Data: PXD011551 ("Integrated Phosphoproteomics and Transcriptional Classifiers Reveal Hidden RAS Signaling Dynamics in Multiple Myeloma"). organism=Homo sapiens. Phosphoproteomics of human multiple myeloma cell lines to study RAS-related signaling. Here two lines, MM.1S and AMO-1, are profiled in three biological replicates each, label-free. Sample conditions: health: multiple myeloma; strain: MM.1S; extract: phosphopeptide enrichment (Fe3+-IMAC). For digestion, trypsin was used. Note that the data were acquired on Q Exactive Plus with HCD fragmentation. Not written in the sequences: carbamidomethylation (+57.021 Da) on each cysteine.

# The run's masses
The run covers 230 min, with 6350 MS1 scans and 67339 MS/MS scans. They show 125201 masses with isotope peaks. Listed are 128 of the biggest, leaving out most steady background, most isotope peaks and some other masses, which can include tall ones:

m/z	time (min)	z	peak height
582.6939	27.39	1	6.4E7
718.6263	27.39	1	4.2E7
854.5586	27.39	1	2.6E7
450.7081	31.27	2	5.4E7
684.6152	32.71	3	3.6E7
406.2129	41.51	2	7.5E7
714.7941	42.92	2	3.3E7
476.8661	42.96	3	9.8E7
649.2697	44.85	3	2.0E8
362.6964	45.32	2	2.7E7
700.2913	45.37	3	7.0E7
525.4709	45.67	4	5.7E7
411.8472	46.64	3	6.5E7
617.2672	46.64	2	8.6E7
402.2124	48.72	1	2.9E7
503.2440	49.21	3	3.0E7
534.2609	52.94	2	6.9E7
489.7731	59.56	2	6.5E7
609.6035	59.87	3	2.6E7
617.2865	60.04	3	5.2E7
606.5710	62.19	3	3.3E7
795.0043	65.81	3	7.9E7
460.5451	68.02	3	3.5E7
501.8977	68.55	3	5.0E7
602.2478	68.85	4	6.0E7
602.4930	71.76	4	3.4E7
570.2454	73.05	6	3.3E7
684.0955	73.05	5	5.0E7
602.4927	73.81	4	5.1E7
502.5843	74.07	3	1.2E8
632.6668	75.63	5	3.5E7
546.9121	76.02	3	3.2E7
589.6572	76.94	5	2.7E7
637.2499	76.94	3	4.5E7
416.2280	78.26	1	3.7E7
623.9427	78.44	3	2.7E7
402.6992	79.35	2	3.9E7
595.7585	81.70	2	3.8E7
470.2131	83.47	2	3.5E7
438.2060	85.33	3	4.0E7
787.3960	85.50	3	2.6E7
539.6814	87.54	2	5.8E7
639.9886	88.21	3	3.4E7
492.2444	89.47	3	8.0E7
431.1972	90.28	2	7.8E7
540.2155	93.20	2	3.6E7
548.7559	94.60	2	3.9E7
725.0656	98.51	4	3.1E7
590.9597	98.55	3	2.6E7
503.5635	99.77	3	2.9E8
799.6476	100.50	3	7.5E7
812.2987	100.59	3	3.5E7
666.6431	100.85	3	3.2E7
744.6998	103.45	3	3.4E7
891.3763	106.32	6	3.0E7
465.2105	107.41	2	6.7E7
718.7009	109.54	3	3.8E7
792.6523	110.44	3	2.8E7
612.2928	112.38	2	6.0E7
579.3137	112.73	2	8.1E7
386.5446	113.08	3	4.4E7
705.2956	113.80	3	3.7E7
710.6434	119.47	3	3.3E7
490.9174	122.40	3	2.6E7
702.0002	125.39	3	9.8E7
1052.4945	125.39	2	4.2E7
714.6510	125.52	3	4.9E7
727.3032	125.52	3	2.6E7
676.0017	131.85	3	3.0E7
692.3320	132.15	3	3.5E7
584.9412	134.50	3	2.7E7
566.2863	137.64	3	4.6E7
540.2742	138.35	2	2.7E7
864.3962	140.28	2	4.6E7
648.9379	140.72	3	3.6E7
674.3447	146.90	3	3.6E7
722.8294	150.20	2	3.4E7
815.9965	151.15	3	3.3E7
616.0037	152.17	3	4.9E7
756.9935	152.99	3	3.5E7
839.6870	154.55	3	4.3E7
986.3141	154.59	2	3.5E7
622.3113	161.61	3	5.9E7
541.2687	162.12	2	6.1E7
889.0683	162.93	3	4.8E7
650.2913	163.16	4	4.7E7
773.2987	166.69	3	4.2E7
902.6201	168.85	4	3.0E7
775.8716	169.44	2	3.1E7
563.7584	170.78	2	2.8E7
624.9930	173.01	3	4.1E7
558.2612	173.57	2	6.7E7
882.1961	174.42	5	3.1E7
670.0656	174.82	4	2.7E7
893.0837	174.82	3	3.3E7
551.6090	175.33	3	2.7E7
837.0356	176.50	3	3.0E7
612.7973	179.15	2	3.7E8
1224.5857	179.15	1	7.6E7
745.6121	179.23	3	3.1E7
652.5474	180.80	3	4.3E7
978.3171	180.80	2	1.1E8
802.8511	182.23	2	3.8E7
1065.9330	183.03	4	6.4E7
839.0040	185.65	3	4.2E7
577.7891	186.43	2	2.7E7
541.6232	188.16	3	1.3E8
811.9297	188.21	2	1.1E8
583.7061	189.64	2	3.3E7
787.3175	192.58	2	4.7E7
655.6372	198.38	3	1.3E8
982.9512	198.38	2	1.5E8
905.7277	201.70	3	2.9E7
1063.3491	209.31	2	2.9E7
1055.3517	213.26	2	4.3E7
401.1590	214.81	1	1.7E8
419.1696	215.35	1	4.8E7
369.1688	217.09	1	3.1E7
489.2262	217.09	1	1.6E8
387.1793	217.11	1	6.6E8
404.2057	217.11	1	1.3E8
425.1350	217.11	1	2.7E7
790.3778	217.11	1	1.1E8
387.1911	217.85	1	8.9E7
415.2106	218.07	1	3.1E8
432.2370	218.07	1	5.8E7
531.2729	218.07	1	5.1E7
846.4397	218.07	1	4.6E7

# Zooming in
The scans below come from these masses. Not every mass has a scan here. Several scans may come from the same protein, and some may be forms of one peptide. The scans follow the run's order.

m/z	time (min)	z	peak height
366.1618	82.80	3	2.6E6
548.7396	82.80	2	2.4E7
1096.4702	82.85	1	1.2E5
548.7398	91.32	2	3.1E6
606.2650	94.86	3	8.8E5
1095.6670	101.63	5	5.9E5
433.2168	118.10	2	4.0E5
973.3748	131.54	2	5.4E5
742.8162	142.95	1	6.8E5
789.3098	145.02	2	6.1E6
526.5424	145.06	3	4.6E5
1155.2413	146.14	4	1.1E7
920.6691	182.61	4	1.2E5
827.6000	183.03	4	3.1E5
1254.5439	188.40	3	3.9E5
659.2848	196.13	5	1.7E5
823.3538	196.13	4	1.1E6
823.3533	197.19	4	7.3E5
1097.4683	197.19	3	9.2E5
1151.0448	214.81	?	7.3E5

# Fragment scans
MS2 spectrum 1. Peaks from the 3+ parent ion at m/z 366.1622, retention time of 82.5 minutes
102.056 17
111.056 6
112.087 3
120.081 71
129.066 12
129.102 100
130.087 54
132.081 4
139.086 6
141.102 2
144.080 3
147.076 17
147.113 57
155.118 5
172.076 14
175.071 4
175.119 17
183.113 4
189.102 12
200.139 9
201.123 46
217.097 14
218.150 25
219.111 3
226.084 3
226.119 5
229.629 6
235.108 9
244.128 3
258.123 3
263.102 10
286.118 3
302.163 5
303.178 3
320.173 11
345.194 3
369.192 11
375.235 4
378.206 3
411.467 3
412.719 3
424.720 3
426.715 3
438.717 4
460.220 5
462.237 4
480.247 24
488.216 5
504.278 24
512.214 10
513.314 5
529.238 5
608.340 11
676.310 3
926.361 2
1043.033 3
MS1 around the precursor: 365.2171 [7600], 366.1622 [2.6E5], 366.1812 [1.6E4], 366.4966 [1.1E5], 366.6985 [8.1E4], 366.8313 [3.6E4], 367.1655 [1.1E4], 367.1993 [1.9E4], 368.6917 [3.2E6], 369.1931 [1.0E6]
Assignments: 147.11 y1; 218.15 y2; 183.11 y3^2+; 480.25 y4; 608.34 y5; 378.21 y6^2+; 175.07 b2; 129.10 y1-18; 130.09 y1-17; 200.14 y2-18; 201.12 y2-17; 462.24 y4-18; 412.72 y7-98^2+; 147.08 a2; 219.11 int. FA; 235.11 int. DF-28; 244.13 int. KD; 263.10 int. DF; 120.08 immonium F
Possible sequences:
  SSS(+79.97)FKDFAK, 95%
From: SAM and SH3 domain-containing protein 3 (SASH3, O75995)

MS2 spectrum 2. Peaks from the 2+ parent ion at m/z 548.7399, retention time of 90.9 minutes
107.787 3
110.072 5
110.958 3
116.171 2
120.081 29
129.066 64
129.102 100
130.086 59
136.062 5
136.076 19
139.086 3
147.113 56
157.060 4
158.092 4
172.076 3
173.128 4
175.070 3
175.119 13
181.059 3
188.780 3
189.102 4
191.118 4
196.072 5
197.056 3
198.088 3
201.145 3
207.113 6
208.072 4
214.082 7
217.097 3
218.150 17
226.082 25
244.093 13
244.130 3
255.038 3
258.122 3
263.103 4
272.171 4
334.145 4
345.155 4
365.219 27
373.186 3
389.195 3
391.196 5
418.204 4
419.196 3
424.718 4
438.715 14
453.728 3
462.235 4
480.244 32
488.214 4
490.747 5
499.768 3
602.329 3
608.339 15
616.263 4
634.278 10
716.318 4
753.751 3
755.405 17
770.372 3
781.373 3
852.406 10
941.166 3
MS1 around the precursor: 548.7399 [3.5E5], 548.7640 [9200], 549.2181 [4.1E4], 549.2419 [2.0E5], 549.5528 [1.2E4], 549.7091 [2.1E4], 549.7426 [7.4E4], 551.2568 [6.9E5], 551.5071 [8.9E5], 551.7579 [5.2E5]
Assignments: 147.11 y1; 218.15 y2; 365.22 y3; 480.24 y4; 608.34 y5; 755.41 y6; 255.04 b2; 129.10 y1-18; 130.09 y1-17; 462.24 y4-18; 157.06 b2-98; 244.09 b3-98; 634.28 b6-98; 175.07 int. SS; 244.13 int. KD; 263.10 int. DF; 391.20 int. FKD; 120.08 immonium F
Possible sequences:
  S(+79.97)SSFKDFAK, 40%
  SS(+79.97)SFKDFAK, 35%
  SSS(+79.97)FKDFAK, 20%
From: SAM and SH3 domain-containing protein 3 (SASH3, O75995)

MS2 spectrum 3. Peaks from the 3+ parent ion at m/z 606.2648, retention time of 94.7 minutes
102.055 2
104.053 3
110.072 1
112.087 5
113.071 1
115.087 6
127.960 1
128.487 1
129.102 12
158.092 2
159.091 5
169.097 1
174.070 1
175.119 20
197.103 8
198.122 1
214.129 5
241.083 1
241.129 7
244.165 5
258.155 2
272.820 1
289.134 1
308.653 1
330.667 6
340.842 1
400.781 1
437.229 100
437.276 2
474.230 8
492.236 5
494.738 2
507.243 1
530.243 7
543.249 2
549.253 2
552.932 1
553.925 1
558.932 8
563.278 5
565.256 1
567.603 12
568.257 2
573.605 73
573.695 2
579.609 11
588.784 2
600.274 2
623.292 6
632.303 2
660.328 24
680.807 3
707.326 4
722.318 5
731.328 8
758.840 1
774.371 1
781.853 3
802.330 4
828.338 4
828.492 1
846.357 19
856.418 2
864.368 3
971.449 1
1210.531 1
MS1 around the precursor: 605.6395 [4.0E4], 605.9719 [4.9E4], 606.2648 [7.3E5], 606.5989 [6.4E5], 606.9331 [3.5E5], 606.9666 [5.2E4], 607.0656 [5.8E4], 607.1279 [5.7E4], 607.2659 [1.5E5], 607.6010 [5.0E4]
Assignments: 175.12 y1; 492.24 y3; 563.28 y4; 660.33 y5; 330.67 y5^2+; 437.23 y7^2+; 494.74 y8^2+; 588.78 y10^2+; 258.16 b2; 474.23 b4; 158.09 y1-17; 289.13 y2-17; 856.42 y7-17; 971.45 y8-17; 623.29 y11-98^2+; 680.81 y12-98^2+; 241.13 b2-17; 543.25 b5-98; 731.33 b7-98; 846.36 b8-98; 530.24 b10-98^2+; 707.33 b13-98^2+; 573.61 prec-98^3+; 169.10 int. PA; 214.13 int. GR; 104.05 immonium M; 112.09 immonium R-17; 159.09 immonium W
Possible sequences:
  TRTDS(+79.97)TSDGRPAWMR, 95%
From: Cytoplasmic dynein 1 heavy chain 1 (DYNC1H1, Q14204)

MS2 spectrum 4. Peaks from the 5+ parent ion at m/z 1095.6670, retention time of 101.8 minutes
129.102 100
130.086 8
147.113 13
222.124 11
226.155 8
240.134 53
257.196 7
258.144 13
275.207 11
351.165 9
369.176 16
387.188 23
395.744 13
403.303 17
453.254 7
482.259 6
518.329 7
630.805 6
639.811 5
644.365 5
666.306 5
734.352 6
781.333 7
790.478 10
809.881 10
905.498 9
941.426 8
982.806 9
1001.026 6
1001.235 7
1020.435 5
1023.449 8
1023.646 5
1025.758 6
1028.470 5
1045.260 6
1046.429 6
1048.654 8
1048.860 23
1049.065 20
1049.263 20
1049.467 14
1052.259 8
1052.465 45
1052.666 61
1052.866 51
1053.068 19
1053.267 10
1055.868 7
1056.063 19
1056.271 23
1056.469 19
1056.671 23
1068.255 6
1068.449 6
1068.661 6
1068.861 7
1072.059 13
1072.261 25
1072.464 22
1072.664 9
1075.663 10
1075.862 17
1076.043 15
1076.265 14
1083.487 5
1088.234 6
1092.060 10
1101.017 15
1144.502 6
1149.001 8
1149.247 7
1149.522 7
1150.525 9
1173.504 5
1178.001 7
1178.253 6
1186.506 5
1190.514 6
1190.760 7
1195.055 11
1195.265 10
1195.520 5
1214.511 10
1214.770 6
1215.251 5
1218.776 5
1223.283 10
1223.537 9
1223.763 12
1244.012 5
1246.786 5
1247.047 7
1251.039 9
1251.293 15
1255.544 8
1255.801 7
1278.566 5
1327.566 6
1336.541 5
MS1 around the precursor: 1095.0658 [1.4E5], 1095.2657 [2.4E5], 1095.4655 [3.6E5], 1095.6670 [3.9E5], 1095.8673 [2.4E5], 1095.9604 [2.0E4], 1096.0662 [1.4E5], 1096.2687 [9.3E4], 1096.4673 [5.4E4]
Assignments: no assignments
Possible sequences: unidentified

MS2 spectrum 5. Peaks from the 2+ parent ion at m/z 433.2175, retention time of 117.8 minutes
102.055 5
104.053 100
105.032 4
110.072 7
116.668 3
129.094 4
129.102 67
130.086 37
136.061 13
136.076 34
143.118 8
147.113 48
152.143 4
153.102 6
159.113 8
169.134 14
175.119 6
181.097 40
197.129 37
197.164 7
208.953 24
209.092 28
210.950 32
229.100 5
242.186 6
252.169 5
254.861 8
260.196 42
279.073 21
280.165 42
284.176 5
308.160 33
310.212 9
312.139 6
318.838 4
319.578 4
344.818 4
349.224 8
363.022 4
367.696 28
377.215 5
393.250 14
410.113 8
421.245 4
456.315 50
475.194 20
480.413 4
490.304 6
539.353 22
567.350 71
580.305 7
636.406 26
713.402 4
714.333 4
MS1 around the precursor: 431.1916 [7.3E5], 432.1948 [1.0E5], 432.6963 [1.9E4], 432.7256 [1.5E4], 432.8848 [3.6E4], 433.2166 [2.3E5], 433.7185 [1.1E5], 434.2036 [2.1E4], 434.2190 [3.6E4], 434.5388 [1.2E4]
Assignments: 147.11 y1; 260.20 y2; 456.32 y4; 367.70 y6^2+; 229.10 b2; 410.11 b3; 129.10 y1-18; 130.09 y1-17; 242.19 y2-18; 539.35 y5-98; 636.41 y6-98; 312.14 b3-98; 310.21 int. PVI; 475.19 int. PT(+79.97)PV; 104.05 immonium M
Possible sequences:
  MPT(+79.97)PVIK, 98%
From: Fumarate hydratase, mitochondrial (FH, P07954)

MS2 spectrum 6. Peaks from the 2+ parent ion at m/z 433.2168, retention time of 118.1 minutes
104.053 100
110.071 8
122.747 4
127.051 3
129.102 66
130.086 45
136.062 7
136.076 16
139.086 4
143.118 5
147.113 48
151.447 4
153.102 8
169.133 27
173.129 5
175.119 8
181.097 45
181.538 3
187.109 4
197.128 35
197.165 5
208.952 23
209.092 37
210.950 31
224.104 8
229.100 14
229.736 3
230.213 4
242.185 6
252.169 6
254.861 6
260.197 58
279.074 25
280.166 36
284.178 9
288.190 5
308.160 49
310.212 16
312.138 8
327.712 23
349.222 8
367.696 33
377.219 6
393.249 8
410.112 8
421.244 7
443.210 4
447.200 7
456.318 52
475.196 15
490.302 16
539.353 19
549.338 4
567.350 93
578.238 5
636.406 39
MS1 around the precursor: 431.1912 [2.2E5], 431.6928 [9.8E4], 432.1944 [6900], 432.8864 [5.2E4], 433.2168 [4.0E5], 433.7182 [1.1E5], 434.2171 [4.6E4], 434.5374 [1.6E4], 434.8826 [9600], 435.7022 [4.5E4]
Same precursor as scan 5 and at about the same time. Shared peaks include that scan's b2, b3, y1, y2, y4 and y6^2+.
Assignments: 147.11 y1; 260.20 y2; 456.32 y4; 367.70 y6^2+; 229.10 b2; 410.11 b3; 129.10 y1-18; 130.09 y1-17; 242.19 y2-18; 539.35 y5-98; 636.41 y6-98; 312.14 b3-98; 310.21 int. PVI; 475.20 int. PT(+79.97)PV; 104.05 immonium M
Possible sequences:
  MPT(+79.97)PVIK, 99%
From: Fumarate hydratase, mitochondrial (FH, P07954)

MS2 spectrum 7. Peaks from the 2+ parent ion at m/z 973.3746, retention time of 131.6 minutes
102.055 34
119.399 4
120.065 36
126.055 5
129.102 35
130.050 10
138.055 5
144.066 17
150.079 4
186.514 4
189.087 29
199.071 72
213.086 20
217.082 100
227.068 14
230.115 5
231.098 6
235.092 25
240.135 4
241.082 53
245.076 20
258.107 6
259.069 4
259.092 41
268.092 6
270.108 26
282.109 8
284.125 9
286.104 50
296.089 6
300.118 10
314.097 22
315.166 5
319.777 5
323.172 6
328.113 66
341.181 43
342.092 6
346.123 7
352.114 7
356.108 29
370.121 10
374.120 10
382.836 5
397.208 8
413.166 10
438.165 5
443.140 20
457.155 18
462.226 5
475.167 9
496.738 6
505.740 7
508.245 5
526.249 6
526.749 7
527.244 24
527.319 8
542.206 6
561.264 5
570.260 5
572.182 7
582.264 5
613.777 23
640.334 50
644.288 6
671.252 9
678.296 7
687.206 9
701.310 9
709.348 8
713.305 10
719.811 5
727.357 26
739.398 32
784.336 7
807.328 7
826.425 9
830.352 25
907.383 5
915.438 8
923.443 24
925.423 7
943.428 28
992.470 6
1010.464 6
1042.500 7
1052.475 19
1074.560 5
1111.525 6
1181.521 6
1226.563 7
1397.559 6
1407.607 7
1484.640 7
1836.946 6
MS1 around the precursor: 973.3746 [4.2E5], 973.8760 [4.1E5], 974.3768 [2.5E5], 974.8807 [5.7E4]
Assignments: 120.07 y1; 235.09 y2; 217.08 b2; 644.29 b6; 701.31 b7; 830.35 b8; 943.43 b9; 1042.50 b10; 102.06 y1-18; 346.12 y3-18; 475.17 y4-18; 199.07 b2-18; 286.10 b3-18; 925.42 b9-18; 1111.53 b11-98; 1226.56 b12-98; 613.78 b12-98^2+; 678.30 b13-98^2+; 1484.64 b14-98; 189.09 a2; 915.44 a9; 282.11 int. SPD-18; 300.12 int. SPD; 315.17 int. KGE; 341.18 int. PDK; 356.11 int. DEE-18; 374.12 int. DEE; 527.24 int. PDKGE; 640.33 int. PDKGEL
Possible sequences:
  DTSPDKGELVS(+79.97)DEEEDT, 99%
From: TBC1 domain family member 2B (TBC1D2B, Q9UPU7)

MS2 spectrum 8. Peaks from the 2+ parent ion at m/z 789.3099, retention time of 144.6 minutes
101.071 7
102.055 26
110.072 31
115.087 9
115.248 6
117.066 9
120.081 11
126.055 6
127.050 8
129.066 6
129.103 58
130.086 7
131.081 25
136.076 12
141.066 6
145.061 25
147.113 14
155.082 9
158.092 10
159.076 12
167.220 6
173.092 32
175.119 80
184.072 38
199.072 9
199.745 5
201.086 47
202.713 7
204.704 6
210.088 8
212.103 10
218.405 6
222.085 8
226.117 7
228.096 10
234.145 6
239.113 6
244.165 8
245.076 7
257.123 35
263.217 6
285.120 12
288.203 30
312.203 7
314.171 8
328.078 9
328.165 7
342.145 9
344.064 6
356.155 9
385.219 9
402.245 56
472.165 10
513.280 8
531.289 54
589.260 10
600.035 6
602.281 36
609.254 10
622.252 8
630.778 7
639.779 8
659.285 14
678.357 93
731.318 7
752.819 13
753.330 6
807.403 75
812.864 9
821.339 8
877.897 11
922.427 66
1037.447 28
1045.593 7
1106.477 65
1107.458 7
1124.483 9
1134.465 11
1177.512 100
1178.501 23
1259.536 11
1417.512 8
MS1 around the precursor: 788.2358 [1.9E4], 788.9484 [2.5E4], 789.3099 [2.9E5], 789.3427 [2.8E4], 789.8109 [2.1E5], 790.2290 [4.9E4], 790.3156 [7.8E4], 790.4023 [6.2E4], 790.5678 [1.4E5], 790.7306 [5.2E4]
Assignments: 175.12 y1; 288.20 y2; 402.25 y3; 531.29 y4; 678.36 y5; 807.40 y6; 922.43 y7; 1037.45 y8; 145.06 b2; 158.09 y1-17; 385.22 y3-17; 513.28 y4-18; 1106.48 y9-98; 1177.51 y10-98; 589.26 y10-98^2+; 639.78 y11-98^2+; 127.05 b2-18; 184.07 b3-18; 285.12 b4-18; 356.16 b5-18; 117.07 a2; 131.08 int. GT-28; 141.07 int. GT-18; 155.08 int. TA-18; 159.08 int. GT; 173.09 int. TA; 245.08 int. DE; 102.06 immonium E; 120.08 immonium F
Possible sequences:
  GSGTAS(+79.97)DDEFENLR, 95%
From: E3 ubiquitin-protein ligase HUWE1 (HUWE1, Q7Z6Z7)

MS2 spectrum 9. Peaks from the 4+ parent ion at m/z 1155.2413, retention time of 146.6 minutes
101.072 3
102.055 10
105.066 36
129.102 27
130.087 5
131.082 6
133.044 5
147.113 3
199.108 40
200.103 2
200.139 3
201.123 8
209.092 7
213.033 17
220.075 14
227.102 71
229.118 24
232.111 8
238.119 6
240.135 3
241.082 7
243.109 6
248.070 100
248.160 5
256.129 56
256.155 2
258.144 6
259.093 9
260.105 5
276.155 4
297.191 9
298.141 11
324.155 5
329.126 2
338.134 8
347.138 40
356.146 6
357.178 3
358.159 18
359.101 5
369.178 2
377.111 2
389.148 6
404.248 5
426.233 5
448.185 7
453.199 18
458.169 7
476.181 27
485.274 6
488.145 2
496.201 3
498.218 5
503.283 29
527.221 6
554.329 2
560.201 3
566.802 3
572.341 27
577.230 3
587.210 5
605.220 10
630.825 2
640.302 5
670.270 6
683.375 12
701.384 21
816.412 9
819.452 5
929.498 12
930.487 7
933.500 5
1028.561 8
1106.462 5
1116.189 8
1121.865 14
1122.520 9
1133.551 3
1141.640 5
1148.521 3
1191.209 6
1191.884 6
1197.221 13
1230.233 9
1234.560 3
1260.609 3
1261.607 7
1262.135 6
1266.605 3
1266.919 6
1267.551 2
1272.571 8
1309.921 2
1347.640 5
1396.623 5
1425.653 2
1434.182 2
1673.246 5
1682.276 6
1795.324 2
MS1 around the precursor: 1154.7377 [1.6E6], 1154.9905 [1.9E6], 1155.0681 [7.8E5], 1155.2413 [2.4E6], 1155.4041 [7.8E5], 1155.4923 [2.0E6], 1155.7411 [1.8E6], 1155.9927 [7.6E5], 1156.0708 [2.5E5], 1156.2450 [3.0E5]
Assignments: no assignments
Possible sequences: no peptide assigned

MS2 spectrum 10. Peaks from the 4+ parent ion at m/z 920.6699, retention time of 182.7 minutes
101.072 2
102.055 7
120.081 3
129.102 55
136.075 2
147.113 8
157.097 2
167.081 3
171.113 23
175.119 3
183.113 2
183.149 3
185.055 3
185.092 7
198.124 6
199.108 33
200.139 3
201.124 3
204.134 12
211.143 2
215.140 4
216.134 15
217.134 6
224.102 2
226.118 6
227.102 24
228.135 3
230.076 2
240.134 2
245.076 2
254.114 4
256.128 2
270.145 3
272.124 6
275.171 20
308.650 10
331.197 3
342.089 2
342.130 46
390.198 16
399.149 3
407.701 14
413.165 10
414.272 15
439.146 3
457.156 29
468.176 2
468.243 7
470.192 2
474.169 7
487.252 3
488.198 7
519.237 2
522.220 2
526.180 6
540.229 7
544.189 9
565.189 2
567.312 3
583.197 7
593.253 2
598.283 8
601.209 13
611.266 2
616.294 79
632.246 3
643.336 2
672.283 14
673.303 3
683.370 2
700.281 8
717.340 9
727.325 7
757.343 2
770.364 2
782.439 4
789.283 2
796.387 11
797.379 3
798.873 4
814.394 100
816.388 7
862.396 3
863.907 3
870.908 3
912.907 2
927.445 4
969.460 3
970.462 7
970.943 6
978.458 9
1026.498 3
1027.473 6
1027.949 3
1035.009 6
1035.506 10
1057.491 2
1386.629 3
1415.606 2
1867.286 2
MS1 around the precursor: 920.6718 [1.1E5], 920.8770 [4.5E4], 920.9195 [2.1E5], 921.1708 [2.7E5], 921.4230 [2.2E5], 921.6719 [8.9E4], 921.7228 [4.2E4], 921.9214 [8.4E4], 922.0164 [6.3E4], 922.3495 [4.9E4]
Assignments: 147.11 y1; 204.13 y2; 275.17 y3; 390.20 y4; 519.24 y5; 616.29 y6; 308.65 y6^2+; 717.34 y7; 814.39 y8; 407.70 y8^2+; 757.34 y15^2+; 870.91 y17^2+; 216.13 b2; 157.10 b3^2+; 487.25 b5; 683.37 b7; 782.44 b8; 798.87 b14^2+; 129.10 y1-18; 598.28 y6-18; 796.39 y8-18; 862.40 y17-17^2+; 198.12 b2-18; 199.11 b2-17; 1035.01 b19-98^2+; 167.08 int. PS-18; 183.15 int. IP-28; 185.09 int. PS; 200.14 int. NL-28; 211.14 int. IP; 227.10 int. PE; 228.14 int. NL; 230.08 int. DN; 245.08 int. ED; 254.11 int. PSS-18; 272.12 int. PSS; 342.13 int. PED; 413.17 int. PEDA; 457.16 int. PEDD; 468.24 int. PSSPV; 540.23 int. PTPED; 544.19 int. PEDDS; 567.31 int. PSSPVV; 601.21 int. PEDDSG; 611.27 int. PTPEDA; 102.06 immonium E; 120.08 immonium F; 1035.51 b19-98^2+ 13C
Possible sequences:
  SKPSSPVVS(+79.97)EKEFNLDDNIPEDDSGVPTPEDAGK, 98%
From: SAM and SH3 domain-containing protein 3 (SASH3, O75995)

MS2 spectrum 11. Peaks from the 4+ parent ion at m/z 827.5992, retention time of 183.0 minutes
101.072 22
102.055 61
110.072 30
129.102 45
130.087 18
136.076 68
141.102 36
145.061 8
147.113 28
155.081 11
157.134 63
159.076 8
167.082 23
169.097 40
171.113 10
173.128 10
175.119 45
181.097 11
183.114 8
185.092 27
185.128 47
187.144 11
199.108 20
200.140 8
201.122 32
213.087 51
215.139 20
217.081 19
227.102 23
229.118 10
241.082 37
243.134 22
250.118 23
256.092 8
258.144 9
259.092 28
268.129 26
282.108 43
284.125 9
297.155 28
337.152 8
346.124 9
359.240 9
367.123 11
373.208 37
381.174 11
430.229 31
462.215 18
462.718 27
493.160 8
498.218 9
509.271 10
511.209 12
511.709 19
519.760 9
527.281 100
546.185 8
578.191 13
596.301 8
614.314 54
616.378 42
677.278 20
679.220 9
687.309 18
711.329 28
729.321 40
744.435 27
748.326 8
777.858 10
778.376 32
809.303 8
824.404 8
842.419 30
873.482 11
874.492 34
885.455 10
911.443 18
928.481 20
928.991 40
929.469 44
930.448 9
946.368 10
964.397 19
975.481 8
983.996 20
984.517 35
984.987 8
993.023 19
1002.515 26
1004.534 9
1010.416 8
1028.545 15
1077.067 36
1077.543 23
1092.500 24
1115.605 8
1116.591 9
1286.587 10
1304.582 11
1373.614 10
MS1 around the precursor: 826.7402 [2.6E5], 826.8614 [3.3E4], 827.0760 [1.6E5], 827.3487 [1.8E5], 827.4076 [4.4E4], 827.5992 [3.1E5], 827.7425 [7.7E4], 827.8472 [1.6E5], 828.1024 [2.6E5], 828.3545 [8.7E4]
Assignments: 147.11 y1; 373.21 y3; 430.23 y4; 527.28 y5; 614.31 y6; 842.42 y8; 929.47 y9; 1304.58 y12; 185.13 b2; 677.28 b6; 748.33 b7; 964.40 b9; 129.10 y1-18; 130.09 y1-17; 258.14 y2-18; 509.27 y5-18; 596.30 y6-18; 711.33 y7-18; 824.40 y8-18; 911.44 y9-18; 1286.59 y12-18; 1373.61 y13-98; 687.31 y13-98^2+; 946.37 b9-18; 157.13 a2; 284.13 int. GPE; 346.12 int. SEE; 381.17 int. PGPE; 493.16 int. SEEM(+15.99); 102.06 immonium E; 136.08 immonium Y
Possible sequences:
  ALSEEM(+15.99)ADTLEEGSASPTS(+79.97)PDYSLDSPGPEK as its M+1 isotope, 65%
  ALSEEM(+15.99)ADTLEEGSAS(+79.97)PTSPDYSLDSPGPEK as its M+1 isotope, 10%
  ALSEEM(+15.99)ADTLEEGSASPTSPDYS(+79.97)LDSPGPEK as its M+1 isotope, 5%
From: SAM and SH3 domain-containing protein 3 (SASH3, O75995)

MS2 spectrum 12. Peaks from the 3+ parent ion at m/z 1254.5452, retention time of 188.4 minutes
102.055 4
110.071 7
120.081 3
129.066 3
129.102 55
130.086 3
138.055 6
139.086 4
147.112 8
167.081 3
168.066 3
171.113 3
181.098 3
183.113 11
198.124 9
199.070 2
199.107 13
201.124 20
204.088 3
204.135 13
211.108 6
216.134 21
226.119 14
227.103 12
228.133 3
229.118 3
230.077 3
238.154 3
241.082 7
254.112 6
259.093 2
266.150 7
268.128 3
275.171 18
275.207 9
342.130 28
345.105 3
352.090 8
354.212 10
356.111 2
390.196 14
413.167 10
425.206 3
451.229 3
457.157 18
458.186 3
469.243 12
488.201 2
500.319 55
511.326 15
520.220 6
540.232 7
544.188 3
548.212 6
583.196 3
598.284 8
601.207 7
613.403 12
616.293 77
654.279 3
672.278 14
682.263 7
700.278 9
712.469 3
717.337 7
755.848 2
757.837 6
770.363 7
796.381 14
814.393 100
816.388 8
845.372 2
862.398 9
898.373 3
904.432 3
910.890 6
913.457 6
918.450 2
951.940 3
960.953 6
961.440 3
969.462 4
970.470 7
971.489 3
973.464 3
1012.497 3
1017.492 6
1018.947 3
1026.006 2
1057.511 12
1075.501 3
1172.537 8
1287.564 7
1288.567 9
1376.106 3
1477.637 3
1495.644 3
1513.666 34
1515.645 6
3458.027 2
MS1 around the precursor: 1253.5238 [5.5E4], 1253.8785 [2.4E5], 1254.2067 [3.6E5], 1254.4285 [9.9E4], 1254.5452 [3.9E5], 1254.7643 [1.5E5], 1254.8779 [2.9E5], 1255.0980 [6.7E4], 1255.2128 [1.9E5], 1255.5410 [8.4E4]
Assignments: 147.11 y1; 204.14 y2; 275.17 y3; 390.20 y4; 616.29 y6; 717.34 y7; 814.39 y8; 913.46 y9; 970.47 y10; 1057.51 y11; 1172.54 y12; 1287.56 y13; 1513.67 y15; 216.13 b2; 862.40 b8; 129.10 y1-18; 130.09 y1-17; 598.28 y6-18; 796.38 y8-18; 1495.64 y15-18; 198.12 b2-18; 199.11 b2-17; 469.24 b5-98; 845.37 b8-17; 961.44 b17-98^2+; 1018.95 b18-98^2+; 129.07 int. AG; 201.12 int. LD-28; 227.10 int. PE; 228.13 int. NL; 229.12 int. LD; 342.13 int. PED; 352.09 int. PSS(+79.97); 413.17 int. PEDA; 457.16 int. PEDD; 458.19 int. NLDD; 544.19 int. PEDDS; 548.21 int. PSS(+79.97)PV; 601.21 int. PEDDSG; 102.06 immonium E; 120.08 immonium F; 1288.57 y13 13C
Possible sequences:
  SKPSS(+79.97)PVVS(+79.97)EKEFNLDDN(+0.98)IPEDDSGVPTPEDAGK as its M+1 isotope, 70%
  SKPSS(+79.97)PVVS(+79.97)EKEFN(+0.98)LDDNIPEDDSGVPTPEDAGK as its M+1 isotope, 15%
From: SAM and SH3 domain-containing protein 3 (SASH3, O75995)

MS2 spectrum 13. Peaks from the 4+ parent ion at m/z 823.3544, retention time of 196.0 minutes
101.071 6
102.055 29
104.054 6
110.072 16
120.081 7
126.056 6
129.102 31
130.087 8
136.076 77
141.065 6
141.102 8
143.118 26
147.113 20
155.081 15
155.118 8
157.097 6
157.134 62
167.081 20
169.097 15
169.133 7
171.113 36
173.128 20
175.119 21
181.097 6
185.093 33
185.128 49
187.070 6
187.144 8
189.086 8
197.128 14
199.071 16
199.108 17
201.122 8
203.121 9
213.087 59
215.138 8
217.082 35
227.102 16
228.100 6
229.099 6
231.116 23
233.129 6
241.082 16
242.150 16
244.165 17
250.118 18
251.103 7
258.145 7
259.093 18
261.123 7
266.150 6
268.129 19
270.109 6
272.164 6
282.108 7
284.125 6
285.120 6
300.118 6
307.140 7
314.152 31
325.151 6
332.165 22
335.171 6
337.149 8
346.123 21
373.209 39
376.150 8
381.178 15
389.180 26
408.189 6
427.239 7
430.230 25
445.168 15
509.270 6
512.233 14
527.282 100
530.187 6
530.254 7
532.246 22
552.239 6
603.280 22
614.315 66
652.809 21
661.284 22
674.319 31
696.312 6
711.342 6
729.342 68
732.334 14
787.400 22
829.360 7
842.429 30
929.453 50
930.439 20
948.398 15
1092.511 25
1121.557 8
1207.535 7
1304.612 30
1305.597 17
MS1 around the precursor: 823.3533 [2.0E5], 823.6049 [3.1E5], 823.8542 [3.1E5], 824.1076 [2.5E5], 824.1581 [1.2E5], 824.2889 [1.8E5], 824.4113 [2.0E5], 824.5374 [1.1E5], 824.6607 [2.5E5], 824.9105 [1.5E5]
Assignments: 147.11 y1; 373.21 y3; 430.23 y4; 527.28 y5; 614.32 y6; 729.34 y7; 842.43 y8; 929.45 y9; 1092.51 y10; 1207.54 y11; 1304.61 y12; 652.81 y12^2+; 696.31 y13^2+; 185.13 b2; 272.16 b3; 530.25 b5; 661.28 b6; 732.33 b7; 948.40 b9; 129.10 y1-18; 130.09 y1-17; 258.15 y2-18; 509.27 y5-18; 711.34 y7-18; 512.23 b5-18; 157.13 a2; 244.17 a3; 155.08 int. PG; 157.10 int. SP-28; 167.08 int. SP-18; 171.11 int. PT-28; 173.13 int. LS-28; 181.10 int. PT-18; 185.09 int. SP; 187.07 int. AD; 187.14 int. TL-28; 189.09 int. TS; 197.13 int. TL-18; 199.07 int. SE-18; 199.11 int. PT; 201.12 int. LS; 213.09 int. PD; 215.14 int. TL; 217.08 int. SE; 227.10 int. PE; 241.08 int. EE-18; 251.10 int. YS; 259.09 int. EE; 282.11 int. SPD-18; 284.13 int. GPE; 300.12 int. SPD; 346.12 int. SEE; 376.15 int. PDY; 381.18 int. PGPE; 102.06 immonium E; 104.05 immonium M; 136.08 immonium Y
Possible sequences:
  ALSEEMADTLEEGSAS(+79.97)PTSPDYSLDSPGPEK, 65%
  ALSEEMADTLEEGS(+79.97)ASPTSPDYSLDSPGPEK, 20%
  ALSEEMADTLEEGSASPTS(+79.97)PDYSLDSPGPEK, 10%
From: SAM and SH3 domain-containing protein 3 (SASH3, O75995)

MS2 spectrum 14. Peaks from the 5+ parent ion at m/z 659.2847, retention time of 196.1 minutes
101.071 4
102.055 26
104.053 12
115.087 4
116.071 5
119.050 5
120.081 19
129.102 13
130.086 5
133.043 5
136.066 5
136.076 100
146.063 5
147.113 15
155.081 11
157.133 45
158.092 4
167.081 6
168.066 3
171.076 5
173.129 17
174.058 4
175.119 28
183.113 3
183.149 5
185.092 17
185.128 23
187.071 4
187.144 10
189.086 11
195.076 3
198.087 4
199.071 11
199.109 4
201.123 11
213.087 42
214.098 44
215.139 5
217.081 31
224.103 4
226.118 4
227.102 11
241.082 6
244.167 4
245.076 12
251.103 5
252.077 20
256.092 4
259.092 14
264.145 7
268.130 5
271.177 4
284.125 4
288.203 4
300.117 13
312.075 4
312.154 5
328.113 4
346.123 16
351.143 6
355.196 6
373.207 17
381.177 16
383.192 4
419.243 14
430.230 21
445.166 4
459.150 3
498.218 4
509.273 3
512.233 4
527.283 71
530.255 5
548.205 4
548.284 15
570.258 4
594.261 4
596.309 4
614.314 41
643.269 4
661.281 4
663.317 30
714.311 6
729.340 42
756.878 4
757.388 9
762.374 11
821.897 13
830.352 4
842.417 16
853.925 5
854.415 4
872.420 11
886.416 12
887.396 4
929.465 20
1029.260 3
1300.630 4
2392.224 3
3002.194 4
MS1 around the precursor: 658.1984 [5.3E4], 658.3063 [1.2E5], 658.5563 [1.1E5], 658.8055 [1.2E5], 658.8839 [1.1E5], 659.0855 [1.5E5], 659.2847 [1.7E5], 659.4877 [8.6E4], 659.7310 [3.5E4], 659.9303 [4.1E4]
Assignments: 147.11 y1; 373.21 y3; 430.23 y4; 527.28 y5; 264.15 y5^2+; 614.31 y6; 729.34 y7; 929.47 y9; 185.13 b2; 661.28 b6; 129.10 y1-18; 130.09 y1-17; 355.20 y3-18; 509.27 y5-18; 596.31 y6-18; 3002.19 y28-17; 383.19 b4-18; 512.23 b5-18; 643.27 b6-18; 714.31 b7-18; 157.13 a2; 244.17 a3; 155.08 int. PG; 167.08 int. SP-18; 171.08 int. TS-18; 173.13 int. LS-28; 183.11 int. LS-18; 185.09 int. SP; 187.07 int. AD; 187.14 int. TL-28; 189.09 int. TS; 199.07 int. SE-18; 199.11 int. PT; 201.12 int. LS; 213.09 int. PD; 215.14 int. TL; 217.08 int. SE; 227.10 int. PE; 241.08 int. EE-18; 251.10 int. YS; 259.09 int. EE; 284.13 int. GPE; 300.12 int. SPD; 328.11 int. SEE-18; 346.12 int. SEE; 381.18 int. PGPE; 498.22 int. PTSPD; 102.06 immonium E; 104.05 immonium M; 136.08 immonium Y
Possible sequences:
  ALSEEMADTLEEGSAS(+79.97)PTSPDYSLDSPGPEK as its M+2 isotope, 25%
  ALSEEMADTLEEGSASPTSPDY(+79.97)SLDSPGPEK as its M+2 isotope, 20%
  ALSEEMADTLEEGSASPTS(+79.97)PDYSLDSPGPEK as its M+2 isotope, 15%
  ALSEEMADT(+79.97)LEEGSASPTSPDYSLDSPGPEK as its M+2 isotope, 10%
From: SAM and SH3 domain-containing protein 3 (SASH3, O75995), if the peptide is right

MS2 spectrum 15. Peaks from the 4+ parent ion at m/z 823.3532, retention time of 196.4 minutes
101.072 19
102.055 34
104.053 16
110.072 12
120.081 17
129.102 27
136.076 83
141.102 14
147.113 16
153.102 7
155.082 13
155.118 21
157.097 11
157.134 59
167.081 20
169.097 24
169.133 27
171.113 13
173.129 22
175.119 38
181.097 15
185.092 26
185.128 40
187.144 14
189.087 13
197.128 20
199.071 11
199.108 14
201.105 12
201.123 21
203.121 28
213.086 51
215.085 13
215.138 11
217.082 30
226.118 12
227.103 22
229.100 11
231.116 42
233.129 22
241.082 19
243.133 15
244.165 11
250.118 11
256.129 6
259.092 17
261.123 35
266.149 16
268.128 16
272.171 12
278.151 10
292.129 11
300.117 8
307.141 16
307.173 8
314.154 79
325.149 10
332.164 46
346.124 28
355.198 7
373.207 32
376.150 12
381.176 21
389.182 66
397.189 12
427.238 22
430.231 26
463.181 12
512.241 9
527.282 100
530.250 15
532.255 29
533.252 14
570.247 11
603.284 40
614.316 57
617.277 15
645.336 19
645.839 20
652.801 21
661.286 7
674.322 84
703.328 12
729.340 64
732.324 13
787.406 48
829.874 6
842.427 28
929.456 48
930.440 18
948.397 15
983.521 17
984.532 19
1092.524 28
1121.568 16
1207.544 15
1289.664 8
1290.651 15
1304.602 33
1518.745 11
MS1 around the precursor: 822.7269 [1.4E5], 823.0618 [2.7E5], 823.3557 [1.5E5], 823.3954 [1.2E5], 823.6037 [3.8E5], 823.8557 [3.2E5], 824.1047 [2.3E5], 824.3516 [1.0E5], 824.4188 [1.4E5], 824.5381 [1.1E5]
Assignments: 147.11 y1; 373.21 y3; 430.23 y4; 527.28 y5; 614.32 y6; 729.34 y7; 842.43 y8; 929.46 y9; 1092.52 y10; 1207.54 y11; 1304.60 y12; 652.80 y12^2+; 185.13 b2; 530.25 b5; 661.29 b6; 732.32 b7; 948.40 b9; 129.10 y1-18; 355.20 y3-18; 829.87 y16-98^2+; 512.24 b5-18; 157.13 a2; 244.17 a3; 300.12 int. SPD; 346.12 int. SEE; 376.15 int. PDY; 381.18 int. PGPE; 463.18 int. SPDY; 102.06 immonium E; 104.05 immonium M; 136.08 immonium Y
Possible sequences:
  ALSEEMADTLEEGSAS(+79.97)PTSPDYSLDSPGPEK, 55%
  ALSEEMADTLEEGSASPTS(+79.97)PDYSLDSPGPEK, 30%
  ALSEEMADTLEEGS(+79.97)ASPTSPDYSLDSPGPEK, 5%
  ALSEEMADTLEEGSASPT(+79.97)SPDYSLDSPGPEK, 5%
From: SAM and SH3 domain-containing protein 3 (SASH3, O75995)

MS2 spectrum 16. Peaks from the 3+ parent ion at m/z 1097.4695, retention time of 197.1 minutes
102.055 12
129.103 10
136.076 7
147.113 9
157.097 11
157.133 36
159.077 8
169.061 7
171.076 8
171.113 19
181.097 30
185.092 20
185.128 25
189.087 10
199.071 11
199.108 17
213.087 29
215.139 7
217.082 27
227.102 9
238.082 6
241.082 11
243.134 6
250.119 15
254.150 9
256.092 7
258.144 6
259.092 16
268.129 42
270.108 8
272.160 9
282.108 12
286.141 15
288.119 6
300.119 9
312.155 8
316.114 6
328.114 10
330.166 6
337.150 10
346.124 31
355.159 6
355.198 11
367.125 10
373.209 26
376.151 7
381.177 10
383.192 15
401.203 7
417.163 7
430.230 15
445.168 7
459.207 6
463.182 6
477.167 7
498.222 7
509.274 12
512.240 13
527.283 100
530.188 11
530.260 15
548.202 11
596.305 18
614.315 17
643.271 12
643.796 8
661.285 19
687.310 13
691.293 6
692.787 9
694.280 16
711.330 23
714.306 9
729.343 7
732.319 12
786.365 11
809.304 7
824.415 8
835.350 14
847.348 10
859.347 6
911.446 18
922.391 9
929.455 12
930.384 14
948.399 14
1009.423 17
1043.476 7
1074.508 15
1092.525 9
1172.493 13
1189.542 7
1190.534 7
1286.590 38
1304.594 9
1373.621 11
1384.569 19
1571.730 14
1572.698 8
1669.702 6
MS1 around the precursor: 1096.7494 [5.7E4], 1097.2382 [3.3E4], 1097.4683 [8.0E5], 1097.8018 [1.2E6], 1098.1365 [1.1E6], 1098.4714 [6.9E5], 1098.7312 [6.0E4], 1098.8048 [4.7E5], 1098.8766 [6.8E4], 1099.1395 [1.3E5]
Assignments: 147.11 y1; 373.21 y3; 430.23 y4; 527.28 y5; 694.28 y6; 809.30 y7; 922.39 y8; 1009.42 y9; 1172.49 y10; 1384.57 y12; 692.79 y12^2+; 1669.70 y15; 835.35 y15^2+; 185.13 b2; 272.16 b3; 401.20 b4; 661.29 b6; 732.32 b7; 847.35 b8; 948.40 b9; 1190.53 b11; 129.10 y1-18; 258.14 y2-18; 355.20 y3-18; 509.27 y5-18; 596.31 y6-98; 711.33 y7-98; 824.42 y8-98; 911.45 y9-98; 1074.51 y10-98; 1189.54 y11-98; 1286.59 y12-98; 643.80 y12-98^2+; 1373.62 y13-98; 687.31 y13-98^2+; 1571.73 y15-98; 786.37 y15-98^2+; 254.15 b3-18; 383.19 b4-18; 512.24 b5-18; 643.27 b6-18; 714.31 b7-18; 930.38 b9-18; 1043.48 b10-18; 157.13 a2; 157.10 int. SP-28; 159.08 int. SA; 171.08 int. TS-18; 171.11 int. PT-28; 181.10 int. PT-18; 185.09 int. SP; 189.09 int. TS; 199.07 int. SE-18; 199.11 int. PT; 213.09 int. PD; 215.14 int. TL; 217.08 int. SE; 227.10 int. PE; 241.08 int. EE-18; 243.13 int. LE; 259.09 int. EE; 268.13 int. SPT-18; 270.11 int. ADT-18; 282.11 int. SPD-18; 286.14 int. SPT; 288.12 int. ADT; 300.12 int. SPD; 312.16 int. LSE-18; 316.11 int. EEG; 328.11 int. SEE-18; 330.17 int. LSE; 346.12 int. SEE; 376.15 int. PDY; 381.18 int. PGPE; 459.21 int. LSEE; 463.18 int. SPDY; 477.17 int. SEEM; 498.22 int. PTSPD; 691.29 int. PDYSLD; 102.06 immonium E; 136.08 immonium Y
Possible sequences:
  ALSEEMADTLEEGSASPTSPDYSLDS(+79.97)PGPEK, 99%
From: SAM and SH3 domain-containing protein 3 (SASH3, O75995)

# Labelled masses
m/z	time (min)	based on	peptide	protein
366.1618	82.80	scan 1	SSS(+79.97)FKDFAK	SASH3
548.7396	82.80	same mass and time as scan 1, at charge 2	SSS(+79.97)FKDFAK	SASH3
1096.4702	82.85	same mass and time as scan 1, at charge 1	SSS(+79.97)FKDFAK	SASH3
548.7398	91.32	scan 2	S(+79.97)SSFKDFAK (site uncertain)	SASH3
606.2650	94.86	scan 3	TRTDS(+79.97)TSDGRPAWMR	DYNC1H1
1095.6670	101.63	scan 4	unlabelled	-
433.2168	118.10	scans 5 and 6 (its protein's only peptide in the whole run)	MPT(+79.97)PVIK	FH (rests on one peptide)
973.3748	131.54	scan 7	DTSPDKGELVS(+79.97)DEEEDT	TBC1D2B
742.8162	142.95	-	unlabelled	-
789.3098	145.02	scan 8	GSGTAS(+79.97)DDEFENLR	HUWE1
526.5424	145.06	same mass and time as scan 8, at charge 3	GSGTAS(+79.97)DDEFENLR	HUWE1
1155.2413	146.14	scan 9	unlabelled	-
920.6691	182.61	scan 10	SKPSSPVVS(+79.97)EKEFNLDDNIPEDDSGVPTPEDAGK	SASH3
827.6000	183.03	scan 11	ALSEEM(+15.99)ADTLEEGSASPTS(+79.97)PDYSLDSPGPEK as its M+1 isotope (site uncertain)	SASH3
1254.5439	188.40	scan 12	SKPSS(+79.97)PVVS(+79.97)EKEFNLDDN(+0.98)IPEDDSGVPTPEDAGK as its M+1 isotope (uncertain)	SASH3
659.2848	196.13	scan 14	ALSEEMADTLEEGSAS(+79.97)PTSPDYSLDSPGPEK as its M+2 isotope (only a guess)	SASH3, if the peptide is right
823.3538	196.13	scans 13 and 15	ALSEEMADTLEEGSAS(+79.97)PTSPDYSLDSPGPEK (site uncertain)	SASH3
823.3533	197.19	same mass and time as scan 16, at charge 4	ALSEEMADTLEEGSASPTSPDYSLDS(+79.97)PGPEK	SASH3
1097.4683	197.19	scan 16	ALSEEMADTLEEGSASPTSPDYSLDS(+79.97)PGPEK	SASH3
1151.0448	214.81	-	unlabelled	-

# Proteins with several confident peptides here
- Scans 1, 2, 10, 11, 12, 13, 15 and 16: 3 peptides of SAM and SH3 domain-containing protein 3 (SASH3, O75995). These scans cover residues 25-67 and 95-125 of its 380 residues. Scan 14 may belong here too.